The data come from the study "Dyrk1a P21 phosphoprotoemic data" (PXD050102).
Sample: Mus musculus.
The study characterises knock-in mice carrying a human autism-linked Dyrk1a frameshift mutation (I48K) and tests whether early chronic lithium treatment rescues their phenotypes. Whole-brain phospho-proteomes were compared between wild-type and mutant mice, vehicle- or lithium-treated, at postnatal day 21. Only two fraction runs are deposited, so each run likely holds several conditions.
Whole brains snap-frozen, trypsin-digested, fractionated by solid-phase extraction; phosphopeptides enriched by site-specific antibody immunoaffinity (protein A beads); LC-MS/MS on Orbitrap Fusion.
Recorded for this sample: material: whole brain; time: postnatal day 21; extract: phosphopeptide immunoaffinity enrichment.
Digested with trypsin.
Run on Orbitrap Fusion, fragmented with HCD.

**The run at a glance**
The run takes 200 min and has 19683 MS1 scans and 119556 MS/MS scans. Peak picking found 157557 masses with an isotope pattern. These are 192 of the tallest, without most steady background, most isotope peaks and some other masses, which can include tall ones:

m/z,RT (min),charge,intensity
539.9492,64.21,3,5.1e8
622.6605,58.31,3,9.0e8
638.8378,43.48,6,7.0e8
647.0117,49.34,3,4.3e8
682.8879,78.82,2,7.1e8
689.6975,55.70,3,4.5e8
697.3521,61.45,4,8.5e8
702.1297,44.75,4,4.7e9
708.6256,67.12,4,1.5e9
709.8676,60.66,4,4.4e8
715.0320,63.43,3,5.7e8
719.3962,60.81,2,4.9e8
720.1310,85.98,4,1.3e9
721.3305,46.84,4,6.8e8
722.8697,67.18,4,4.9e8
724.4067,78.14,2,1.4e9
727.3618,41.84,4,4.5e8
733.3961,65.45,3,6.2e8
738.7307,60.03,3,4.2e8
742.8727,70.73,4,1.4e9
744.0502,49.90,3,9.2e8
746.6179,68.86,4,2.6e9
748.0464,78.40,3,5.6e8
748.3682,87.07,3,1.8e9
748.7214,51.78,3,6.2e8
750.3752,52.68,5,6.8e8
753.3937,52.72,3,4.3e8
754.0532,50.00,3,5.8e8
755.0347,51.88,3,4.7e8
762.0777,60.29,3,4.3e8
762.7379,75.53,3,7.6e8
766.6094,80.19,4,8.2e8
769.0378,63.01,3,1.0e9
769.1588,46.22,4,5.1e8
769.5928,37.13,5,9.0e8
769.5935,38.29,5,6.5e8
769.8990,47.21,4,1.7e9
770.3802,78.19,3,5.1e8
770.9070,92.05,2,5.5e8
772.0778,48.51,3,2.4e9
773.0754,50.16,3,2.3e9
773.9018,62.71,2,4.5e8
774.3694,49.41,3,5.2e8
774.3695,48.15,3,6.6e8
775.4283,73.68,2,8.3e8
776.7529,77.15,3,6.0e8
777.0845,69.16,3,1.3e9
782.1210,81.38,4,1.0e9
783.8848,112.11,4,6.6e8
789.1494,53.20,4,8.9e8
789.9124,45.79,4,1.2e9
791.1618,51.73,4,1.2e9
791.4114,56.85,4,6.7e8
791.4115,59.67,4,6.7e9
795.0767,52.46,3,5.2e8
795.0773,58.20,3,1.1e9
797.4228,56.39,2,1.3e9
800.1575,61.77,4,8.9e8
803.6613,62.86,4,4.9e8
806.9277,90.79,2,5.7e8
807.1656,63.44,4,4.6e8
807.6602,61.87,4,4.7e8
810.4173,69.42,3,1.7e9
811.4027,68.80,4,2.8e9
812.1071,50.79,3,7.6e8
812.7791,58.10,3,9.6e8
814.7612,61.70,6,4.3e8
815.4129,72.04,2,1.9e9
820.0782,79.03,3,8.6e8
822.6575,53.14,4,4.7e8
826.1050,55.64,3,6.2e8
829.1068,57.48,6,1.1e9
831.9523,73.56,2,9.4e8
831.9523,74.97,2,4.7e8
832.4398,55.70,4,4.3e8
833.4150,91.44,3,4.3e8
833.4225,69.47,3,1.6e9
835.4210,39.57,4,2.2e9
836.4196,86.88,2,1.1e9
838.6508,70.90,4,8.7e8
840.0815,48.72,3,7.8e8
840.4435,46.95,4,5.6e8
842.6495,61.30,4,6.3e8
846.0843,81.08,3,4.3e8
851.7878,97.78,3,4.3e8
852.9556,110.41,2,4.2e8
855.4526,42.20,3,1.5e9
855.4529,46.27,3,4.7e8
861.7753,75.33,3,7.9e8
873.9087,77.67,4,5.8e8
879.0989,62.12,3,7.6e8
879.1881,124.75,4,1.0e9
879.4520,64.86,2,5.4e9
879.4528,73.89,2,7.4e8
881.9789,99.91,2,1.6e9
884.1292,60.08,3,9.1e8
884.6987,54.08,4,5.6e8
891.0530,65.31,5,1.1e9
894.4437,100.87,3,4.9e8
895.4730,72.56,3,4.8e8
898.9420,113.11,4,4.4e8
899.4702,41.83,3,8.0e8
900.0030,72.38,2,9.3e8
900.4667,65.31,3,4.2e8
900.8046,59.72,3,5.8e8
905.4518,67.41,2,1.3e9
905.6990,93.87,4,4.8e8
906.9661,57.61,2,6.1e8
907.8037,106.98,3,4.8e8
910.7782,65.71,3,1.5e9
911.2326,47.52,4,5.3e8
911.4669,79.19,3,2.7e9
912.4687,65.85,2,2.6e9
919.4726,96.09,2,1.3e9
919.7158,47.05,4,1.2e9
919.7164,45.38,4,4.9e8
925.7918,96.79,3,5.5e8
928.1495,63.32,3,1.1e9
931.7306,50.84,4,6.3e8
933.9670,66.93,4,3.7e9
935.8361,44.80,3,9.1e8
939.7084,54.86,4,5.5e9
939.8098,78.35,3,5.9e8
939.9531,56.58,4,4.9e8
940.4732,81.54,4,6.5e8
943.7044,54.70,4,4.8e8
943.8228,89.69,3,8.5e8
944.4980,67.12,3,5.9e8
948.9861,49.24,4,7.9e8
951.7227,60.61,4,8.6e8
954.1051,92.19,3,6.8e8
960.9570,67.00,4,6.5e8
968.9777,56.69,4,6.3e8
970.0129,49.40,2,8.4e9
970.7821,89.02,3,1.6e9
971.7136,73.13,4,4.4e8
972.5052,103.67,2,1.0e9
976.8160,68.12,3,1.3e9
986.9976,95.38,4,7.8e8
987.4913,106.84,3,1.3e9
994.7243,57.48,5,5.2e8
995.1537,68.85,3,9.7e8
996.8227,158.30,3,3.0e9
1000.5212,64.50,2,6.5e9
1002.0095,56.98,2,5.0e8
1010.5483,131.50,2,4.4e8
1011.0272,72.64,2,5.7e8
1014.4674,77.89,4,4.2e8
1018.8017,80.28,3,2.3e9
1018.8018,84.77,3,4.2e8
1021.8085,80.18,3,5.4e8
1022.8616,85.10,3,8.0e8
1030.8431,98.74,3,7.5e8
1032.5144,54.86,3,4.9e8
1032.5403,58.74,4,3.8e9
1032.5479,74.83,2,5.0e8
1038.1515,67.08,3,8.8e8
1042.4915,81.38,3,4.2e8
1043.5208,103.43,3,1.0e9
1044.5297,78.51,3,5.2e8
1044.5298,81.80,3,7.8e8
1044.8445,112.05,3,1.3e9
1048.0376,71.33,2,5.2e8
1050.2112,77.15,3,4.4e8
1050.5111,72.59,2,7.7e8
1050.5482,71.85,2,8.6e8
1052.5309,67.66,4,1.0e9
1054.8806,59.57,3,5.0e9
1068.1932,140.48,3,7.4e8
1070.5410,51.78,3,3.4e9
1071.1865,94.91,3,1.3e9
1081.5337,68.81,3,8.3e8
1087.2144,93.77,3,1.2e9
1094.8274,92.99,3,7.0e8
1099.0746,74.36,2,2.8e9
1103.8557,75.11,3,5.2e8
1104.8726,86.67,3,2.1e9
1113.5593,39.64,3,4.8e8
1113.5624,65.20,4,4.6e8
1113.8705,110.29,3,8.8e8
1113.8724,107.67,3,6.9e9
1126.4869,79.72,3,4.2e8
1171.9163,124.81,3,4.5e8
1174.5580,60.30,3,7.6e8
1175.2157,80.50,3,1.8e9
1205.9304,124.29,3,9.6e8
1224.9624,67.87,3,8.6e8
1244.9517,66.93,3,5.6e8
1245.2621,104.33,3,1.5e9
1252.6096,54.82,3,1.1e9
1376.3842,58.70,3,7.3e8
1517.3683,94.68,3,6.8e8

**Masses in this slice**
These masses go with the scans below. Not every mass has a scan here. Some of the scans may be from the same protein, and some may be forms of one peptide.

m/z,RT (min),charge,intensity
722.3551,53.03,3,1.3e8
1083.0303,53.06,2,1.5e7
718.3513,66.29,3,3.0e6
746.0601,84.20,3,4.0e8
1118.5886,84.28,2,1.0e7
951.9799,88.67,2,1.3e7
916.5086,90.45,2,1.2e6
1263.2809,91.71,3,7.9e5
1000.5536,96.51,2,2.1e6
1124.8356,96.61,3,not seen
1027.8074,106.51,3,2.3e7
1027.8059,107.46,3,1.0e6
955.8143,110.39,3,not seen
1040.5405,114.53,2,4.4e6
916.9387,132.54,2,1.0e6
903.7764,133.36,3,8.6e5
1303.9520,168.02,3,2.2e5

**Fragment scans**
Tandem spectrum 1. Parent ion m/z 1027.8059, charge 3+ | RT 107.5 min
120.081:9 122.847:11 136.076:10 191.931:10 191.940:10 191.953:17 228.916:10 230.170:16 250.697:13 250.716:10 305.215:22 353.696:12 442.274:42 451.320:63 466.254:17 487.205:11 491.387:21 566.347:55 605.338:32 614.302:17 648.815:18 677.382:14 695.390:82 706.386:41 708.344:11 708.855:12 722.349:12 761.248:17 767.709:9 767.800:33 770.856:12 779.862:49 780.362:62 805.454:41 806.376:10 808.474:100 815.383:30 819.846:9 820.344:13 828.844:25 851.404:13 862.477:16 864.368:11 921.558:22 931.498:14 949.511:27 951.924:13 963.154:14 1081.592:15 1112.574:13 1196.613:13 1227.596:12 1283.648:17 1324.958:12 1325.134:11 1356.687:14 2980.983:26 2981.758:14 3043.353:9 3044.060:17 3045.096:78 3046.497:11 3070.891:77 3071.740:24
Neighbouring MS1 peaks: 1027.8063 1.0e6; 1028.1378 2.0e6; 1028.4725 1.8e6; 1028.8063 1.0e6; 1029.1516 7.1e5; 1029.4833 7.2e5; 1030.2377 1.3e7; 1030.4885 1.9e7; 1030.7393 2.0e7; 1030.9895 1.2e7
Marked peaks: {"y(4)": 808.474, "y(3)": 695.390, "y(1)": 451.320, "b(11)-H3PO4²⁺ 13C": 780.362, "y(2)": 566.347, "b(11)-H3PO4²⁺": 779.862, "b(1)": 442.274, "b(4)": 805.454, "b(3)": 706.386, "b(2)": 605.338, "b(12)-H3PO4²⁺": 815.383, "b(6)": 949.511, "b(11)²⁺": 828.844, "y(5)": 921.558, "tag ion": 305.215, "b(9)-H3PO4²⁺": 648.815, "b(6)-H2O²⁺": 466.254, "b(8)²⁺": 614.302, "y(8)": 1283.648, "b(5)": 862.477, "y(6)": 1081.592, "b(6)-H2O": 931.498, "y(3)-H2O": 677.382, "b(11)-H2O²⁺ 13C": 820.344, "y(7)": 1196.613, "b(7)": 1112.574, "b(15)-H3PO4²⁺": 951.924, "b(3)²⁺": 353.696, "b(8)": 1227.596, "b(10)-H3PO4²⁺": 722.349, "b(12)²⁺": 864.368, "immonium Y": 136.076, "immonium F": 120.081, "b(11)-H2O²⁺": 819.846}
Peptide: [TMTpro]-HYTVGSYDS[Phospho]FDAASDC[Carbamidomethyl]IIEDK[TMTpro] - 0.99

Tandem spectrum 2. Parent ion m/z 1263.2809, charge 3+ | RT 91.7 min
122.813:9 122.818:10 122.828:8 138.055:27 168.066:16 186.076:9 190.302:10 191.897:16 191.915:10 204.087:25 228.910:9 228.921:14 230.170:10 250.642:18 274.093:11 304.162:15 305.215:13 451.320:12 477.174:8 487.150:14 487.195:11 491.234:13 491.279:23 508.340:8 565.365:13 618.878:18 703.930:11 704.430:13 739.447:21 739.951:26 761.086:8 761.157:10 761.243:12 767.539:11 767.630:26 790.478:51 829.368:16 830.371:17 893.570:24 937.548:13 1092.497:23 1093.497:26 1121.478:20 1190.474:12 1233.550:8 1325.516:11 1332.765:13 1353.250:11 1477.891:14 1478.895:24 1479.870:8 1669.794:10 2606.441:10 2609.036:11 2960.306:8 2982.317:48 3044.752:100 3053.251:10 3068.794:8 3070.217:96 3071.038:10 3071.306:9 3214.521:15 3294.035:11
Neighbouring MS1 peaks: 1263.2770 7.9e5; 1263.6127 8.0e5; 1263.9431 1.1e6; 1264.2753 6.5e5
Marked peaks: {"y(10)-H3PO4 13C": 1093.497, "b(9)²⁺ 13C": 739.951, "b(9) 13C": 1478.895, "y(10)-H3PO4": 1092.497, "b(9)²⁺": 739.447, "b(6)²⁺": 618.878, "y(7) 13C": 830.371, "y(7)": 829.368, "y(2)": 304.162, "b(9)": 1477.891, "b(8)²⁺ 13C": 704.430, "tag ion": 305.215, "y(10)": 1190.474, "b(8)²⁺": 703.930}
Peptide: [TMTpro]-DK[TMTpro]VGLDLGAPPSGTTSYSQDPPS[Phospho]PSPEDER - 0.60

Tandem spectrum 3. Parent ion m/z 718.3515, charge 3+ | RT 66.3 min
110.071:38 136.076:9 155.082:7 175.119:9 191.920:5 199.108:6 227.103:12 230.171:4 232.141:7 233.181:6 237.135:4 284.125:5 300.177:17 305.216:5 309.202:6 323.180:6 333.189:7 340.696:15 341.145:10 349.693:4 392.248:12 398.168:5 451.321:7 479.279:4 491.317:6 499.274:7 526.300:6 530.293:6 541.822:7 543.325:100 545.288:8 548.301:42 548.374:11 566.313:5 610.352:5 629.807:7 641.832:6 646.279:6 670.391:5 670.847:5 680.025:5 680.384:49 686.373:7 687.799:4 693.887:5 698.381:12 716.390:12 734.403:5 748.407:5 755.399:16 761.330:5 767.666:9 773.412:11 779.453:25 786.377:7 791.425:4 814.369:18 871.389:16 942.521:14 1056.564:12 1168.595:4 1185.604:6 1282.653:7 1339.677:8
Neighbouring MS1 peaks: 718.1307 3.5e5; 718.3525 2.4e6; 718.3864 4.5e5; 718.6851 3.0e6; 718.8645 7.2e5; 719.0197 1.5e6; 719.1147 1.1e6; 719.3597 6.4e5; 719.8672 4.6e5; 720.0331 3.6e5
Marked peaks: {"y(5)": 543.325, "y(6)": 680.384, "b(3)-H3PO4": 548.301, "immonium H": 110.071, "y(7)": 779.453, "b(5)": 814.369, "b(6)": 871.389, "y(6)²⁺": 340.696, "y(8)": 942.521, "b(1)": 392.248, "y(9)": 1056.564, "int. PE": 227.103, "b(5)-H3PO4": 716.390, "b(6)-H3PO4": 773.412, "int. PEN": 341.145, "y(1)": 175.119, "immonium Y": 136.076, "y(12)": 1339.677, "a(5)": 786.377, "y(11)": 1282.653, "int. GP": 155.082, "y(2)": 232.141, "y(3)": 333.189, "y(11)²⁺": 641.832, "b(3)": 646.279, "y(10)": 1185.604, "int. PE-CO": 199.108, "y(5)-NH3": 526.300, "int. GPE": 284.125, "int. GPEN": 398.168, "tag ion": 305.216, "int. VH": 237.135, "b(2)": 479.279}
Peptide: [TMTpro]-SSS[Phospho]PAGPENYVHPLTGR - 0.98

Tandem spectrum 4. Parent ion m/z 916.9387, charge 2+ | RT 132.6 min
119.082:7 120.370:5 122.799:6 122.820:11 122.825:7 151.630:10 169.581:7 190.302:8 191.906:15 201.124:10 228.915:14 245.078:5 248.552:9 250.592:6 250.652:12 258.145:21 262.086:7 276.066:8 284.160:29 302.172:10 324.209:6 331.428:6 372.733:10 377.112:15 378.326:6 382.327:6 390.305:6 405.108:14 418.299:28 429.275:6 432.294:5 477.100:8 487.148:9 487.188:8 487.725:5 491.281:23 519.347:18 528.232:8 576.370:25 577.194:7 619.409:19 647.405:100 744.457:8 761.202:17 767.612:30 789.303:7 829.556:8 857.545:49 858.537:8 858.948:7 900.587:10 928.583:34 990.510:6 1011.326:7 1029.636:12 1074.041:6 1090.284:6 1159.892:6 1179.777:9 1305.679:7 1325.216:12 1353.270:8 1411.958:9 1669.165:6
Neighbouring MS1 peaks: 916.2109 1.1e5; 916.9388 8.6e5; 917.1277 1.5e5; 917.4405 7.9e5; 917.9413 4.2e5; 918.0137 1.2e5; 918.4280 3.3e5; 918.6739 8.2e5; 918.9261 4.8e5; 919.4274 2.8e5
Marked peaks: {"b(4)": 647.405, "b(6)": 857.545, "b(7)": 928.583, "b(1)": 418.299, "b(3)": 576.370, "a(4)": 619.409, "b(2)": 519.347, "int. TC[Carbamidomethyl]D": 377.112, "int. C[Carbamidomethyl]DE": 405.108, "b(8)": 1029.636, "y(2)-H3PO4": 201.124, "y(3)-H3PO4": 302.172, "a(7)": 900.587, "b(5)": 744.457, "a(1)": 390.305}
Peptide: [TMTpro]-LTGAPLATC[Carbamidomethyl]DETS[Phospho]I - 0.70; [TMTpro]-LTGAPLATC[Carbamidomethyl]DET[Phospho]SI - 0.25

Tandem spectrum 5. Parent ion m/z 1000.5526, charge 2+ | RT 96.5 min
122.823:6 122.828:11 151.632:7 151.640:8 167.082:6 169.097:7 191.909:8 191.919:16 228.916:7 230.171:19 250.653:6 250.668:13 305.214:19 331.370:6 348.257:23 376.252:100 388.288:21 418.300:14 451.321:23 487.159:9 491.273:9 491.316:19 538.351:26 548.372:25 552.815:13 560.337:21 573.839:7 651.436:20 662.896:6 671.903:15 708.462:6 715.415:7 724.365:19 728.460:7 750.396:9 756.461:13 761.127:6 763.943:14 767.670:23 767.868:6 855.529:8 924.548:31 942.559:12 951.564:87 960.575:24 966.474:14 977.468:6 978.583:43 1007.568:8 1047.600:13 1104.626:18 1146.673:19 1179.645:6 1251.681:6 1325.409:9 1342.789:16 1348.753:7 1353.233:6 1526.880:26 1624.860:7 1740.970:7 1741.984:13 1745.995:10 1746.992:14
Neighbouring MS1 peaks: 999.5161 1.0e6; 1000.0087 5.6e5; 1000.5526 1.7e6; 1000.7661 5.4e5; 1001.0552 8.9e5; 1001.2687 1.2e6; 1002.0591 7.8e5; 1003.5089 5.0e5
Marked peaks: {"b(1)": 376.252, "p-H3PO4²⁺": 951.564, "y(6)": 978.583, "b(7)-H3PO4": 924.548, "y(2)": 538.351, "y(12)-H3PO4": 1526.880, "y(6)-H2O": 960.575, "a(1)": 348.257, "y(1)": 451.321, "b(3)": 560.337, "y(3)": 651.436, "tag ion": 305.214, "y(8)-H3PO4": 1146.673, "y(10)-H3PO4": 1342.789, "y(10)-H3PO4²⁺": 671.903, "y(12)-H3PO4²⁺": 763.943, "b(5)": 756.461, "y(7)-H3PO4": 1047.600, "b(6)": 855.529, "a(5)": 728.460, "y(8)-H3PO4²⁺": 573.839, "y(12)": 1624.860, "y(11)-H3PO4²⁺": 715.415, "b(10)-H3PO4": 1251.681}
Peptide: [TMTpro]-APSPVVS[Phospho]PTELSK[TMTpro] - 0.95

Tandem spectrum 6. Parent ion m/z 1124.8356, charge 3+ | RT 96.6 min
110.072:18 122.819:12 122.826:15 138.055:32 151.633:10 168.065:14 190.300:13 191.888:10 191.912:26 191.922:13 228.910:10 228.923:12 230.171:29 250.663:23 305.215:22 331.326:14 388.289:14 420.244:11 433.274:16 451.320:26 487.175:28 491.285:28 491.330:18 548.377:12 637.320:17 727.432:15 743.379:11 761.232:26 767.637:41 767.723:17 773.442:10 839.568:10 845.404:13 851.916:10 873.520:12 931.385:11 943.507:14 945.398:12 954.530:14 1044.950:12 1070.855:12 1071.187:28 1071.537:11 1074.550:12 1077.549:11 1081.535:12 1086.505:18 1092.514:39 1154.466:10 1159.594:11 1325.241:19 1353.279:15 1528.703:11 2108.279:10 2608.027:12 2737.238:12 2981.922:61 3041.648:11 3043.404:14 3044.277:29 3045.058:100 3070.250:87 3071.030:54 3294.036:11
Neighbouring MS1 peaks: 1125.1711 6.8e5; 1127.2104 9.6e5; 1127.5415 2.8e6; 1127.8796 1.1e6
Marked peaks: {"y(1)": 451.320, "tag ion": 305.215, "immonium H": 110.072, "b(1)": 433.274, "y(3)": 727.432, "y(5)": 943.507, "b(5)-NH3": 845.404, "y(6)": 1074.550}
Peptide: [TMTpro]-QEEGNGDS[Phospho]GGSFQN[Deamidated]GHAQLMTDFEK[TMTpro] - 0.50; [TMTpro]-QEEGN[Deamidated]GDS[Phospho]GGSFQNGHAQLMTDFEK[TMTpro] - 0.15

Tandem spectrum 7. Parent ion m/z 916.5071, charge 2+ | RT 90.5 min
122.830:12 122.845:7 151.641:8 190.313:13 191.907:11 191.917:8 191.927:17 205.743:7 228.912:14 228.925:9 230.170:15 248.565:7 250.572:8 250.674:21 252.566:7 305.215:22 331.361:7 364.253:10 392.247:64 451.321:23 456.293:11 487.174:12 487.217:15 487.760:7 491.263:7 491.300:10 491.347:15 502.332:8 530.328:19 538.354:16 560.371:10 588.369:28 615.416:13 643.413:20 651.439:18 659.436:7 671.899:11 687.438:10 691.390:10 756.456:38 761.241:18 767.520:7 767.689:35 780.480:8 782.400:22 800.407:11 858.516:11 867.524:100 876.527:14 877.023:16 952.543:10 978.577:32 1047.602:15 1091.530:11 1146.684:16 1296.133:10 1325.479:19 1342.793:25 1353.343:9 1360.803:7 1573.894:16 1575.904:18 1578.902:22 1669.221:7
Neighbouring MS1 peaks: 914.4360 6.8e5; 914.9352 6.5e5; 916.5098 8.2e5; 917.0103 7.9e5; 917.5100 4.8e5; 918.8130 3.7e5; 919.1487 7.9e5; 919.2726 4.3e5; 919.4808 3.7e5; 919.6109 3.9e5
Compared with scan 5, the neutral mass is about 168.09 Da lighter. Shared peaks include scan 5's y(1), y(2), y(3) and y(6). Shifted by that mass: that scan's b(3) to 392.247 (b(1) here), b(5) to 588.369 (b(3) here), b(6) to 687.438 (b(4) here).
Marked peaks: {"p-H3PO4²⁺": 867.524, "b(1)": 392.247, "b(5)-H3PO4": 756.456, "y(6)": 978.577, "b(3)": 588.369, "y(10)-H3PO4": 1342.793, "y(1)": 451.321, "tag ion": 305.215, "y(3)": 651.439, "y(2)": 538.354, "y(7)-H3PO4": 1047.602, "y(10)-H3PO4²⁺": 671.899, "b(4)": 687.438, "a(1)": 364.253, "a(3)": 560.371, "y(4)": 780.480}
Peptide: [TMTpro]-SPVVS[Phospho]PTELSK[TMTpro] - 0.99

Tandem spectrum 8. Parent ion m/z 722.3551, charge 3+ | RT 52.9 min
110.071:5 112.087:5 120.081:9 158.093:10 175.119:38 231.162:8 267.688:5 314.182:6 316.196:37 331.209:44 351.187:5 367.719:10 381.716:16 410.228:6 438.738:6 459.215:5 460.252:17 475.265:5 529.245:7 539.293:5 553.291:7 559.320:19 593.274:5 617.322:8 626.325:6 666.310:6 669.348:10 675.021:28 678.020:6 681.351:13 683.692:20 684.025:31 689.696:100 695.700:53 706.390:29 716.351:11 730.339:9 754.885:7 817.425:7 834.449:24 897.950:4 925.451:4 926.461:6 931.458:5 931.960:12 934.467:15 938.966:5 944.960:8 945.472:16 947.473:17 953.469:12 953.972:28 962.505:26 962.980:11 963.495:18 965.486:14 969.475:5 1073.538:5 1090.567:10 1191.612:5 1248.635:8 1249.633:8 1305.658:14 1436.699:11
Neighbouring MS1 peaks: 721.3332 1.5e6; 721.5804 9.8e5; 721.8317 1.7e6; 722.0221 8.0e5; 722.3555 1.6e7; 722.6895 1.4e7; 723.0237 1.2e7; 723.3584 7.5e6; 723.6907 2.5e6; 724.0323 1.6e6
Marked peaks: {"p-H3PO4³⁺": 689.696, "y(3)": 331.209, "y(1)": 175.119, "b(3)-H3PO4²⁺": 316.196, "y(6)": 706.390, "y(8)": 962.505, "y(7)": 834.449, "y(5)": 559.320, "y(4)": 460.252, "b(4)-H3PO4²⁺": 381.716, "y(8)-NH3": 945.472, "y(12)": 1305.658, "b(10)-H3PO4²⁺": 681.351, "y(13)": 1436.699, "p-H2O³⁺": 716.351, "y(9)": 1090.567, "y(1)-NH3": 158.093, "b(10)²⁺": 730.339, "immonium F": 120.081, "y(11) 13C": 1249.633, "b(9)-H3PO4²⁺": 617.322, "b(1)²⁺": 231.162, "y(11)": 1248.635, "b(7)-H2O²⁺": 529.245, "b(11)-H3PO4²⁺": 754.885, "b(8)-H3PO4²⁺": 553.291, "y(7)-NH3": 817.425, "b(9)²⁺": 666.310, "b(5)-H3PO4²⁺": 410.228, "b(6)-H3PO4²⁺": 438.738, "y(3)-NH3": 314.182, "y(10)": 1191.612, "immonium R-NH3": 112.087, "b(5)²⁺": 459.215, "y(9)-NH3": 1073.538, "b(8)-H2O²⁺": 593.274}
Peptide: [TMTpro]-RTS[Phospho]MGGTQQQFVEGVR - 0.90; [TMTpro]-RT[Phospho]SMGGTQQQFVEGVR - 0.10

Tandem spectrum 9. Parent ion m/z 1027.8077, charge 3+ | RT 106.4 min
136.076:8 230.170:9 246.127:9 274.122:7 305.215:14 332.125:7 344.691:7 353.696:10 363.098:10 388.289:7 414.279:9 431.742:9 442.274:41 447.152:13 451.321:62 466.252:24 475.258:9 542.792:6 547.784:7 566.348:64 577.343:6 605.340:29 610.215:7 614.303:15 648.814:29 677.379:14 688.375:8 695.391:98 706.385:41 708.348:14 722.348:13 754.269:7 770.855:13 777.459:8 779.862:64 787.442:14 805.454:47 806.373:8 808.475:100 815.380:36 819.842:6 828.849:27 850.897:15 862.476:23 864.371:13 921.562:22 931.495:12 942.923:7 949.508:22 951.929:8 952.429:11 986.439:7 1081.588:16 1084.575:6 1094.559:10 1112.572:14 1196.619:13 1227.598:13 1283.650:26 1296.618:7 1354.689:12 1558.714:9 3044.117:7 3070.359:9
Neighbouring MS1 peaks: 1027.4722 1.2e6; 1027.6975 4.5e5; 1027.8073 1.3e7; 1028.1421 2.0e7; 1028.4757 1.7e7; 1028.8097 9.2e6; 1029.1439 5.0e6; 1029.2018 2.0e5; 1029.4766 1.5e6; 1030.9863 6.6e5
Same precursor as scan 1. Recurring here: scan 1's y(1), y(2), y(3), y(4), y(5), y(6), y(7) and y(8).
Marked peaks: {"y(4)": 808.475, "y(3)": 695.391, "b(11)-H3PO4²⁺": 779.862, "y(2)": 566.348, "y(1)": 451.321, "b(4)": 805.454, "b(1)": 442.274, "b(3)": 706.385, "b(12)-H3PO4²⁺": 815.380, "b(9)-H3PO4²⁺": 648.814, "b(2)": 605.340, "b(11)²⁺": 828.849, "y(8)": 1283.650, "b(6)-H2O²⁺": 466.252, "b(5)": 862.476, "b(6)": 949.508, "y(5)": 921.562, "y(6)": 1081.588, "b(8)²⁺": 614.303, "b(13)-H3PO4²⁺": 850.897, "b(4)-H2O": 787.442, "y(3)-H2O": 677.379, "b(7)": 1112.572, "tag ion": 305.215, "b(12)²⁺": 864.371, "y(7)": 1196.619, "b(8)": 1227.598, "b(10)-H3PO4²⁺": 722.348, "y(9)": 1354.689, "b(6)-H2O": 931.495, "b(15)-H3PO4²⁺ 13C": 952.429, "int. SDC[Carbamidomethyl]": 363.098, "b(3)²⁺": 353.696, "b(7)-H2O": 1094.559, "int. C[Carbamidomethyl]I-CO": 246.127, "b(5)²⁺": 431.742, "b(6)²⁺": 475.258, "a(1)": 414.279, "b(11)-H3PO4": 1558.714, "b(15)-H3PO4²⁺": 951.929, "immonium Y": 136.076, "b(3)-H2O": 688.375, "a(4)": 777.459, "b(3)-H2O²⁺": 344.691, "b(9)-H3PO4": 1296.618, "b(7)-H2O²⁺": 547.784, "int. C[Carbamidomethyl]I": 274.122, "a(2)": 577.343, "a(7)": 1084.575, "b(11)-H2O²⁺": 819.842}
Peptide: [TMTpro]-HYTVGSYDS[Phospho]FDAASDC[Carbamidomethyl]IIEDK[TMTpro] - 0.99

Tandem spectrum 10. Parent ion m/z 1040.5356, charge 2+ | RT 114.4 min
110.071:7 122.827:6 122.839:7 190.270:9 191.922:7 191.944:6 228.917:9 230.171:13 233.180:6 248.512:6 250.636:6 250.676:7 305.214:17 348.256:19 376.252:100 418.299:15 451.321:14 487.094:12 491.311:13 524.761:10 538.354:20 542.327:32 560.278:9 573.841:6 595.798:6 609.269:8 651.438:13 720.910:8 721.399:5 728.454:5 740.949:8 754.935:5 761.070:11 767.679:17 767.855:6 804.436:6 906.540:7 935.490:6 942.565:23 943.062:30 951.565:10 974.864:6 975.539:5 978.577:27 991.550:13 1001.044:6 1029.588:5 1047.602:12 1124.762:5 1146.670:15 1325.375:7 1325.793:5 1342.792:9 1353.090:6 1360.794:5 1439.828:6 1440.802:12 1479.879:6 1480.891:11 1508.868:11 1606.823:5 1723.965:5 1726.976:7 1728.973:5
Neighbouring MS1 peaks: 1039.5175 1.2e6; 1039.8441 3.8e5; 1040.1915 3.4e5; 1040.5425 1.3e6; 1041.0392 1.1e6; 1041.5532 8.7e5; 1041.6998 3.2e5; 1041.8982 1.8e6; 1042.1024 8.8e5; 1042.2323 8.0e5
Compared with scan 5, this peptide measures about 79.97 Da heavier. Shared peaks include scan 5's b(1), y(1), y(2), y(3) and y(6). Moved by the same mass: scan 5's b(6) to 935.490.
Marked peaks: {"b(1)": 376.252, "b(3)-H3PO4": 542.327, "y(6)": 978.577, "y(2)": 538.354, "a(1)": 348.256, "tag ion": 305.214, "y(8)-H3PO4": 1146.670, "y(1)": 451.321, "p-H3PO4²⁺": 991.550, "y(3)": 651.438, "y(7)-H3PO4": 1047.602, "y(10)-H3PO4": 1342.792, "y(8)-H3PO4²⁺": 573.841, "b(6)": 935.490}
Peptide: [TMTpro]-APS[Phospho]PVVS[Phospho]PTELSK[TMTpro] - 0.99

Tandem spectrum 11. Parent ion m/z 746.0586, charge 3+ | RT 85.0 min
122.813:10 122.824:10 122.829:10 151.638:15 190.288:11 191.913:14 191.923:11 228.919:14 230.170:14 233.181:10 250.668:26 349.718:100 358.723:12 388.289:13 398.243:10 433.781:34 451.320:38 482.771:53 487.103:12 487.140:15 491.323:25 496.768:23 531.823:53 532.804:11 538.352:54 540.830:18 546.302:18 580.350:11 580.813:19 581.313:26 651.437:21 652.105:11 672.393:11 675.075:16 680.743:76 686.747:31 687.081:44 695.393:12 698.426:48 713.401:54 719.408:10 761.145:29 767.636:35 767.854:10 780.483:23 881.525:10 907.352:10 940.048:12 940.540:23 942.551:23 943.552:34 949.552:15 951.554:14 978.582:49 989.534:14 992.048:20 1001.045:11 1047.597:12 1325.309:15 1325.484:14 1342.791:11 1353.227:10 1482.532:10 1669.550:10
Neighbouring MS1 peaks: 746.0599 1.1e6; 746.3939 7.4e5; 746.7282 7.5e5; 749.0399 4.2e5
Against scan 10, the neutral mass is about 156.10 Da heavier. The peaks in common include scan 10's y(1), y(2), y(3) and y(6).
Marked peaks: {"b(4)-H3PO4²⁺": 349.718, "p-H3PO4³⁺": 713.401, "y(2)": 538.352, "y(6)": 978.582, "b(4)-H3PO4": 698.426, "y(1)": 451.320, "b(8)-H3PO4²⁺ 13C": 581.313, "b(6)²⁺": 496.768, "y(4)": 780.483, "y(3)": 651.437, "b(8)-H3PO4²⁺": 580.813, "b(7)²⁺": 546.302, "y(7)-H3PO4": 1047.597, "y(10)-H3PO4": 1342.791, "y(5)": 881.525, "b(5)-H3PO4²⁺": 398.243}
Peptide: [TMTpro]-RAPS[Phospho]PVVS[Phospho]PTELSK[TMTpro] - 0.99

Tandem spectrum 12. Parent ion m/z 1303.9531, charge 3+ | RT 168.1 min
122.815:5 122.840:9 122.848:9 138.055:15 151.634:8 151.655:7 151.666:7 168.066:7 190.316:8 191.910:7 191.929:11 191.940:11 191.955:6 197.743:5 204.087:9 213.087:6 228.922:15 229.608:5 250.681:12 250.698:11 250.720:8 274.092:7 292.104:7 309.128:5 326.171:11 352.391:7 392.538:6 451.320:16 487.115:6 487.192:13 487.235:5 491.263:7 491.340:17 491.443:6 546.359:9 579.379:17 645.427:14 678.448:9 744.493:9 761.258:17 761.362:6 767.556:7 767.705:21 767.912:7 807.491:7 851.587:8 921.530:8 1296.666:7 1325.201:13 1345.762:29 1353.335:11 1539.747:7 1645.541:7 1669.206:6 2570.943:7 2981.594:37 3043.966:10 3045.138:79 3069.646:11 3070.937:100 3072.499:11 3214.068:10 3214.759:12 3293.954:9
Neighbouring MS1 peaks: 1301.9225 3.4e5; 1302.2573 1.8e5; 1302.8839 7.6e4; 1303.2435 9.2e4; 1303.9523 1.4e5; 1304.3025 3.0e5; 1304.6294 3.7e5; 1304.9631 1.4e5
Marked peaks: {"y(9)": 1345.762, "y(2)": 579.379, "y(1)": 451.320, "b(3)": 645.427, "y(3)": 678.448, "b(2)": 546.359, "b(4)": 744.493, "y(5)": 921.530, "y(4)": 807.491}
Peptide: [TMTpro]-LQVVS[Phospho]ES[Phospho]EEEGGADEEEALVPDIVNEVQK[TMTpro] - 0.90

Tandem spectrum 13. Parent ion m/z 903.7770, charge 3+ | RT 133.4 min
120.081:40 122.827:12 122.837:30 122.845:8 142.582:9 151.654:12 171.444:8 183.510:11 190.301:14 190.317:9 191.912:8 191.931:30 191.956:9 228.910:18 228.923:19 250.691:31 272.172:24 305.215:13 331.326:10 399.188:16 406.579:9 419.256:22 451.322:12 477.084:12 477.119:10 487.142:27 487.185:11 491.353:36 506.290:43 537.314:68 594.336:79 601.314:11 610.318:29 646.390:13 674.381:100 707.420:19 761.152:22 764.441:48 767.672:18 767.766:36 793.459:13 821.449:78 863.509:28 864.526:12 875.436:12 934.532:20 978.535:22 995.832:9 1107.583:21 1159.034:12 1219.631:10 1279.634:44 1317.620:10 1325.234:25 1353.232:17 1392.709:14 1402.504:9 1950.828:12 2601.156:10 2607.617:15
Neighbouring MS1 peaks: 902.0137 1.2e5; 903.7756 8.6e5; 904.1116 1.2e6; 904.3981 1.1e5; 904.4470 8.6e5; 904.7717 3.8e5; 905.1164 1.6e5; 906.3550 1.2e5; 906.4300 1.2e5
Marked peaks: {"b(4)": 674.381, "y(6)": 594.336, "b(5)": 821.449, "y(5)": 537.314, "y(8)": 764.441, "y(13)": 1279.634, "b(2)": 506.290, "immonium F": 120.081, "y(9)": 863.509, "y(2)": 272.172, "b(1)": 419.256, "y(10)": 978.535, "y(11)": 1107.583, "b(6)": 934.532, "y(7)": 707.420, "y(14)": 1392.709, "tag ion": 305.215, "a(5)": 793.459, "b(9)-H3PO4": 1219.631}
Peptide: [TMTpro]-NSPAFLS[Phospho]TDLGDEDVGLGPPAPR - 0.85; [TMTpro]-NSPAFLST[Phospho]DLGDEDVGLGPPAPR - 0.15

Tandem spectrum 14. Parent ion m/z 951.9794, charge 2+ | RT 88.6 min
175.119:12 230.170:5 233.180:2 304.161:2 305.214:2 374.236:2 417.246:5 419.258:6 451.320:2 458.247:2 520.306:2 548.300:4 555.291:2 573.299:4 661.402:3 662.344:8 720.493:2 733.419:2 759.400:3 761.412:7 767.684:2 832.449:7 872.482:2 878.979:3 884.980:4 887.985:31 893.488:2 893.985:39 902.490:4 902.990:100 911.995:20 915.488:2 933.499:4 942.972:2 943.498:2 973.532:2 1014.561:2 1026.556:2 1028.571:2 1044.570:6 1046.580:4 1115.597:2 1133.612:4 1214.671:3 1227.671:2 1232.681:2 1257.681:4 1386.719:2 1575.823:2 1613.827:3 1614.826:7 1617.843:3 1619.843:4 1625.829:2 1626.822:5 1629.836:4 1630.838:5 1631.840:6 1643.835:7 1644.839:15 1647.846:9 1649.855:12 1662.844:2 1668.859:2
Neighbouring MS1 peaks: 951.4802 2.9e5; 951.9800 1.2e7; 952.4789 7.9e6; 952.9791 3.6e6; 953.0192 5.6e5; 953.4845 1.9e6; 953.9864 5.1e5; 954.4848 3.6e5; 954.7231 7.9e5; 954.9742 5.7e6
Marked peaks: {"p-H3PO4²⁺": 902.990, "y(1)": 175.119, "b(3)": 662.344, "b(4)": 761.412, "b(5)": 832.449, "y(10)-H3PO4": 1044.570, "b(1)": 419.258, "y(3)": 417.246, "b(2)": 548.300, "b(7)": 1046.580, "y(12)-H3PO4": 1257.681, "b(6)": 933.499, "y(5)-H3PO4": 573.299, "b(8)": 1133.612, "y(7)-H3PO4": 759.400, "b(9)-H2O": 1214.671, "y(9)-H3PO4": 973.532, "b(7)-H2O": 1028.571, "y(8)-H3PO4": 872.482, "b(6)-H2O": 915.488, "tag ion": 305.214, "b(8)-H2O": 1115.597, "y(13)-H3PO4": 1386.719, "y(2)": 304.161, "a(4)": 733.419, "p-H2O²⁺": 942.972, "b(9)": 1232.681, "a(2)": 520.306}
Peptide: [TMTpro]-NENVATLSVSS[Phospho]LER - 0.60; [TMTpro]-NENVATLSVS[Phospho]SLER - 0.40

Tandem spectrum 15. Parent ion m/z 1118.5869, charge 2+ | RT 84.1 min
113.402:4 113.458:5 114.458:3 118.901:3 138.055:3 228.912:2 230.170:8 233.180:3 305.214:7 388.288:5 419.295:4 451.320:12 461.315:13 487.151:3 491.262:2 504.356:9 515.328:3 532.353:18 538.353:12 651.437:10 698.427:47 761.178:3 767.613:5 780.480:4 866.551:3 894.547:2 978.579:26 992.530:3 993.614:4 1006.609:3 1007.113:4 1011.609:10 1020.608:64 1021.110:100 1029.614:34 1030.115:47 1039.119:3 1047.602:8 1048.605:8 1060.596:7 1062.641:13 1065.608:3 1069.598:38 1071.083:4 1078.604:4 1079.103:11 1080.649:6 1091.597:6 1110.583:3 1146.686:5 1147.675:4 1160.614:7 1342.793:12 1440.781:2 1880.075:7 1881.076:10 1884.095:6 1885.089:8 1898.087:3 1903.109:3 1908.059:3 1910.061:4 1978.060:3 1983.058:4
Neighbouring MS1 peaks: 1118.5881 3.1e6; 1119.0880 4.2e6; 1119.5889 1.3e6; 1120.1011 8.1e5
The same neutral mass as scan 11, in a different charge state. The peaks in common include scan 11's y(1), y(2), y(3), y(4) and y(6).
Marked peaks: {"b(4)-H3PO4": 698.427, "p-H3PO4²⁺": 1069.598, "y(6)": 978.579, "b(2)": 532.353, "b(1)": 461.315, "y(10)-H3PO4": 1342.793, "y(1)": 451.320, "y(2)": 538.353, "y(3)": 651.437, "a(2)": 504.356, "y(7)-H3PO4 13C": 1048.605, "y(7)-H3PO4": 1047.602, "tag ion": 305.214, "b(8)-H3PO4": 1160.614, "b(7)": 1091.597, "b(7)-H3PO4": 993.614, "y(4)": 780.480, "b(6)": 992.530, "b(2)-NH3": 515.328, "y(10)": 1440.781, "b(6)-H3PO4": 894.547}
Peptide: [TMTpro]-RAPS[Phospho]PVVS[Phospho]PTELSK[TMTpro] - 0.95

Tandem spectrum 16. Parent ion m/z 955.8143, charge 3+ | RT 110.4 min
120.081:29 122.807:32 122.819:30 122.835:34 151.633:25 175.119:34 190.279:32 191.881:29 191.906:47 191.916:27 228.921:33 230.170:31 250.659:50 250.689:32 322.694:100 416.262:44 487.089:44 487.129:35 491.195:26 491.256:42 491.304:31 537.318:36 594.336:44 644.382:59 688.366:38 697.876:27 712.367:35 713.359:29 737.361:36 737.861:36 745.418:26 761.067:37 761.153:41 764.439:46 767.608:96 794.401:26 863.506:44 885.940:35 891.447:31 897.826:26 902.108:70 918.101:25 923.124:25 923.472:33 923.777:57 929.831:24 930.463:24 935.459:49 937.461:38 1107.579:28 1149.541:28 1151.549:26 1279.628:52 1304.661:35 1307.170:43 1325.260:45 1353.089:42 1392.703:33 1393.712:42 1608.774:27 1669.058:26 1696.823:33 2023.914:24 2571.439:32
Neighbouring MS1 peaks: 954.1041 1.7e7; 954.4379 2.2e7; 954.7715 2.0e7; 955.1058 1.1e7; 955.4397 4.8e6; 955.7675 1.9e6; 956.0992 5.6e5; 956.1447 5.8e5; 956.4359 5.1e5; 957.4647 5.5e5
Against scan 13, the neutral mass is about 156.11 Da heavier. Shared peaks include that scan's y(5), y(6), y(8), y(9), y(11), y(13) and y(14).
Marked peaks: {"b(3)-H3PO4²⁺": 322.694, "b(3)-H3PO4": 644.382, "y(13)": 1279.628, "y(8)": 764.439, "y(9)": 863.506, "y(6)": 594.336, "y(14) 13C": 1393.712, "b(10)-H3PO4²⁺": 688.366, "b(10)²⁺ 13C": 737.861, "b(10)²⁺": 737.361, "y(5)": 537.318, "y(1)": 175.119, "y(14)": 1392.703, "immonium F": 120.081, "y(11)": 1107.579, "y(16)": 1608.774}
Peptide: [TMTpro]-RNS[Phospho]PAFLSTDLGDEDVGLGPPAPR - 0.90

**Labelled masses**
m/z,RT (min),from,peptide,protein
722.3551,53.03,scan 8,[TMTpro]-RTS[Phospho]MGGTQQQFVEGVR (site uncertain),Ctnnb1
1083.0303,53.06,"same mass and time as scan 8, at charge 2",[TMTpro]-RTS[Phospho]MGGTQQQFVEGVR (site uncertain),Ctnnb1
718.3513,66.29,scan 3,[TMTpro]-SSS[Phospho]PAGPENYVHPLTGR,Shank2
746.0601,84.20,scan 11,[TMTpro]-RAPS[Phospho]PVVS[Phospho]PTELSK[TMTpro],Shank2
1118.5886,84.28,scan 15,[TMTpro]-RAPS[Phospho]PVVS[Phospho]PTELSK[TMTpro],Shank2
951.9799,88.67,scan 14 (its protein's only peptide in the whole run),[TMTpro]-NENVATLSVSS[Phospho]LER (site uncertain),Adgrb1 (rests on one peptide)
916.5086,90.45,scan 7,[TMTpro]-SPVVS[Phospho]PTELSK[TMTpro],Shank2
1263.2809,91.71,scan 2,[TMTpro]-DK[TMTpro]VGLDLGAPPSGTTSYSQDPPS[Phospho]PSPEDER (uncertain),"Sema4f, if the peptide is right"
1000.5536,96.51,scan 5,[TMTpro]-APSPVVS[Phospho]PTELSK[TMTpro],Shank2
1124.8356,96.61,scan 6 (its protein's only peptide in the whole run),[TMTpro]-QEEGNGDS[Phospho]GGSFQN[Deamidated]GHAQLMTDFEK[TMTpro] (uncertain),"Adgrb1, if the peptide is right (rests on one peptide)"
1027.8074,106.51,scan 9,[TMTpro]-HYTVGSYDS[Phospho]FDAASDC[Carbamidomethyl]IIEDK[TMTpro],Shank2
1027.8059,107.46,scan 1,[TMTpro]-HYTVGSYDS[Phospho]FDAASDC[Carbamidomethyl]IIEDK[TMTpro],Shank2
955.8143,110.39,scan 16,[TMTpro]-RNS[Phospho]PAFLSTDLGDEDVGLGPPAPR,Shank2
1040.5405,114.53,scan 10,[TMTpro]-APS[Phospho]PVVS[Phospho]PTELSK[TMTpro],Shank2
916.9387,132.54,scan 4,[TMTpro]-LTGAPLATC[Carbamidomethyl]DETS[Phospho]I (site uncertain),Sema4f
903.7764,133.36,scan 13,[TMTpro]-NSPAFLS[Phospho]TDLGDEDVGLGPPAPR (site uncertain),Shank2
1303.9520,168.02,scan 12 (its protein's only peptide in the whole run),[TMTpro]-LQVVS[Phospho]ES[Phospho]EEEGGADEEEALVPDIVNEVQK[TMTpro],Utp14a (rests on one peptide)

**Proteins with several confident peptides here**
- Scans 1, 3, 5, 7, 9, 10, 11, 13, 15 and 16: 7 peptides of SH3 and multiple ankyrin repeat domains protein 2 (Shank2, Q80Z38). These scans cover residues 226-246, 722-745, 817-833 and 1331-1344 of its 1476 residues.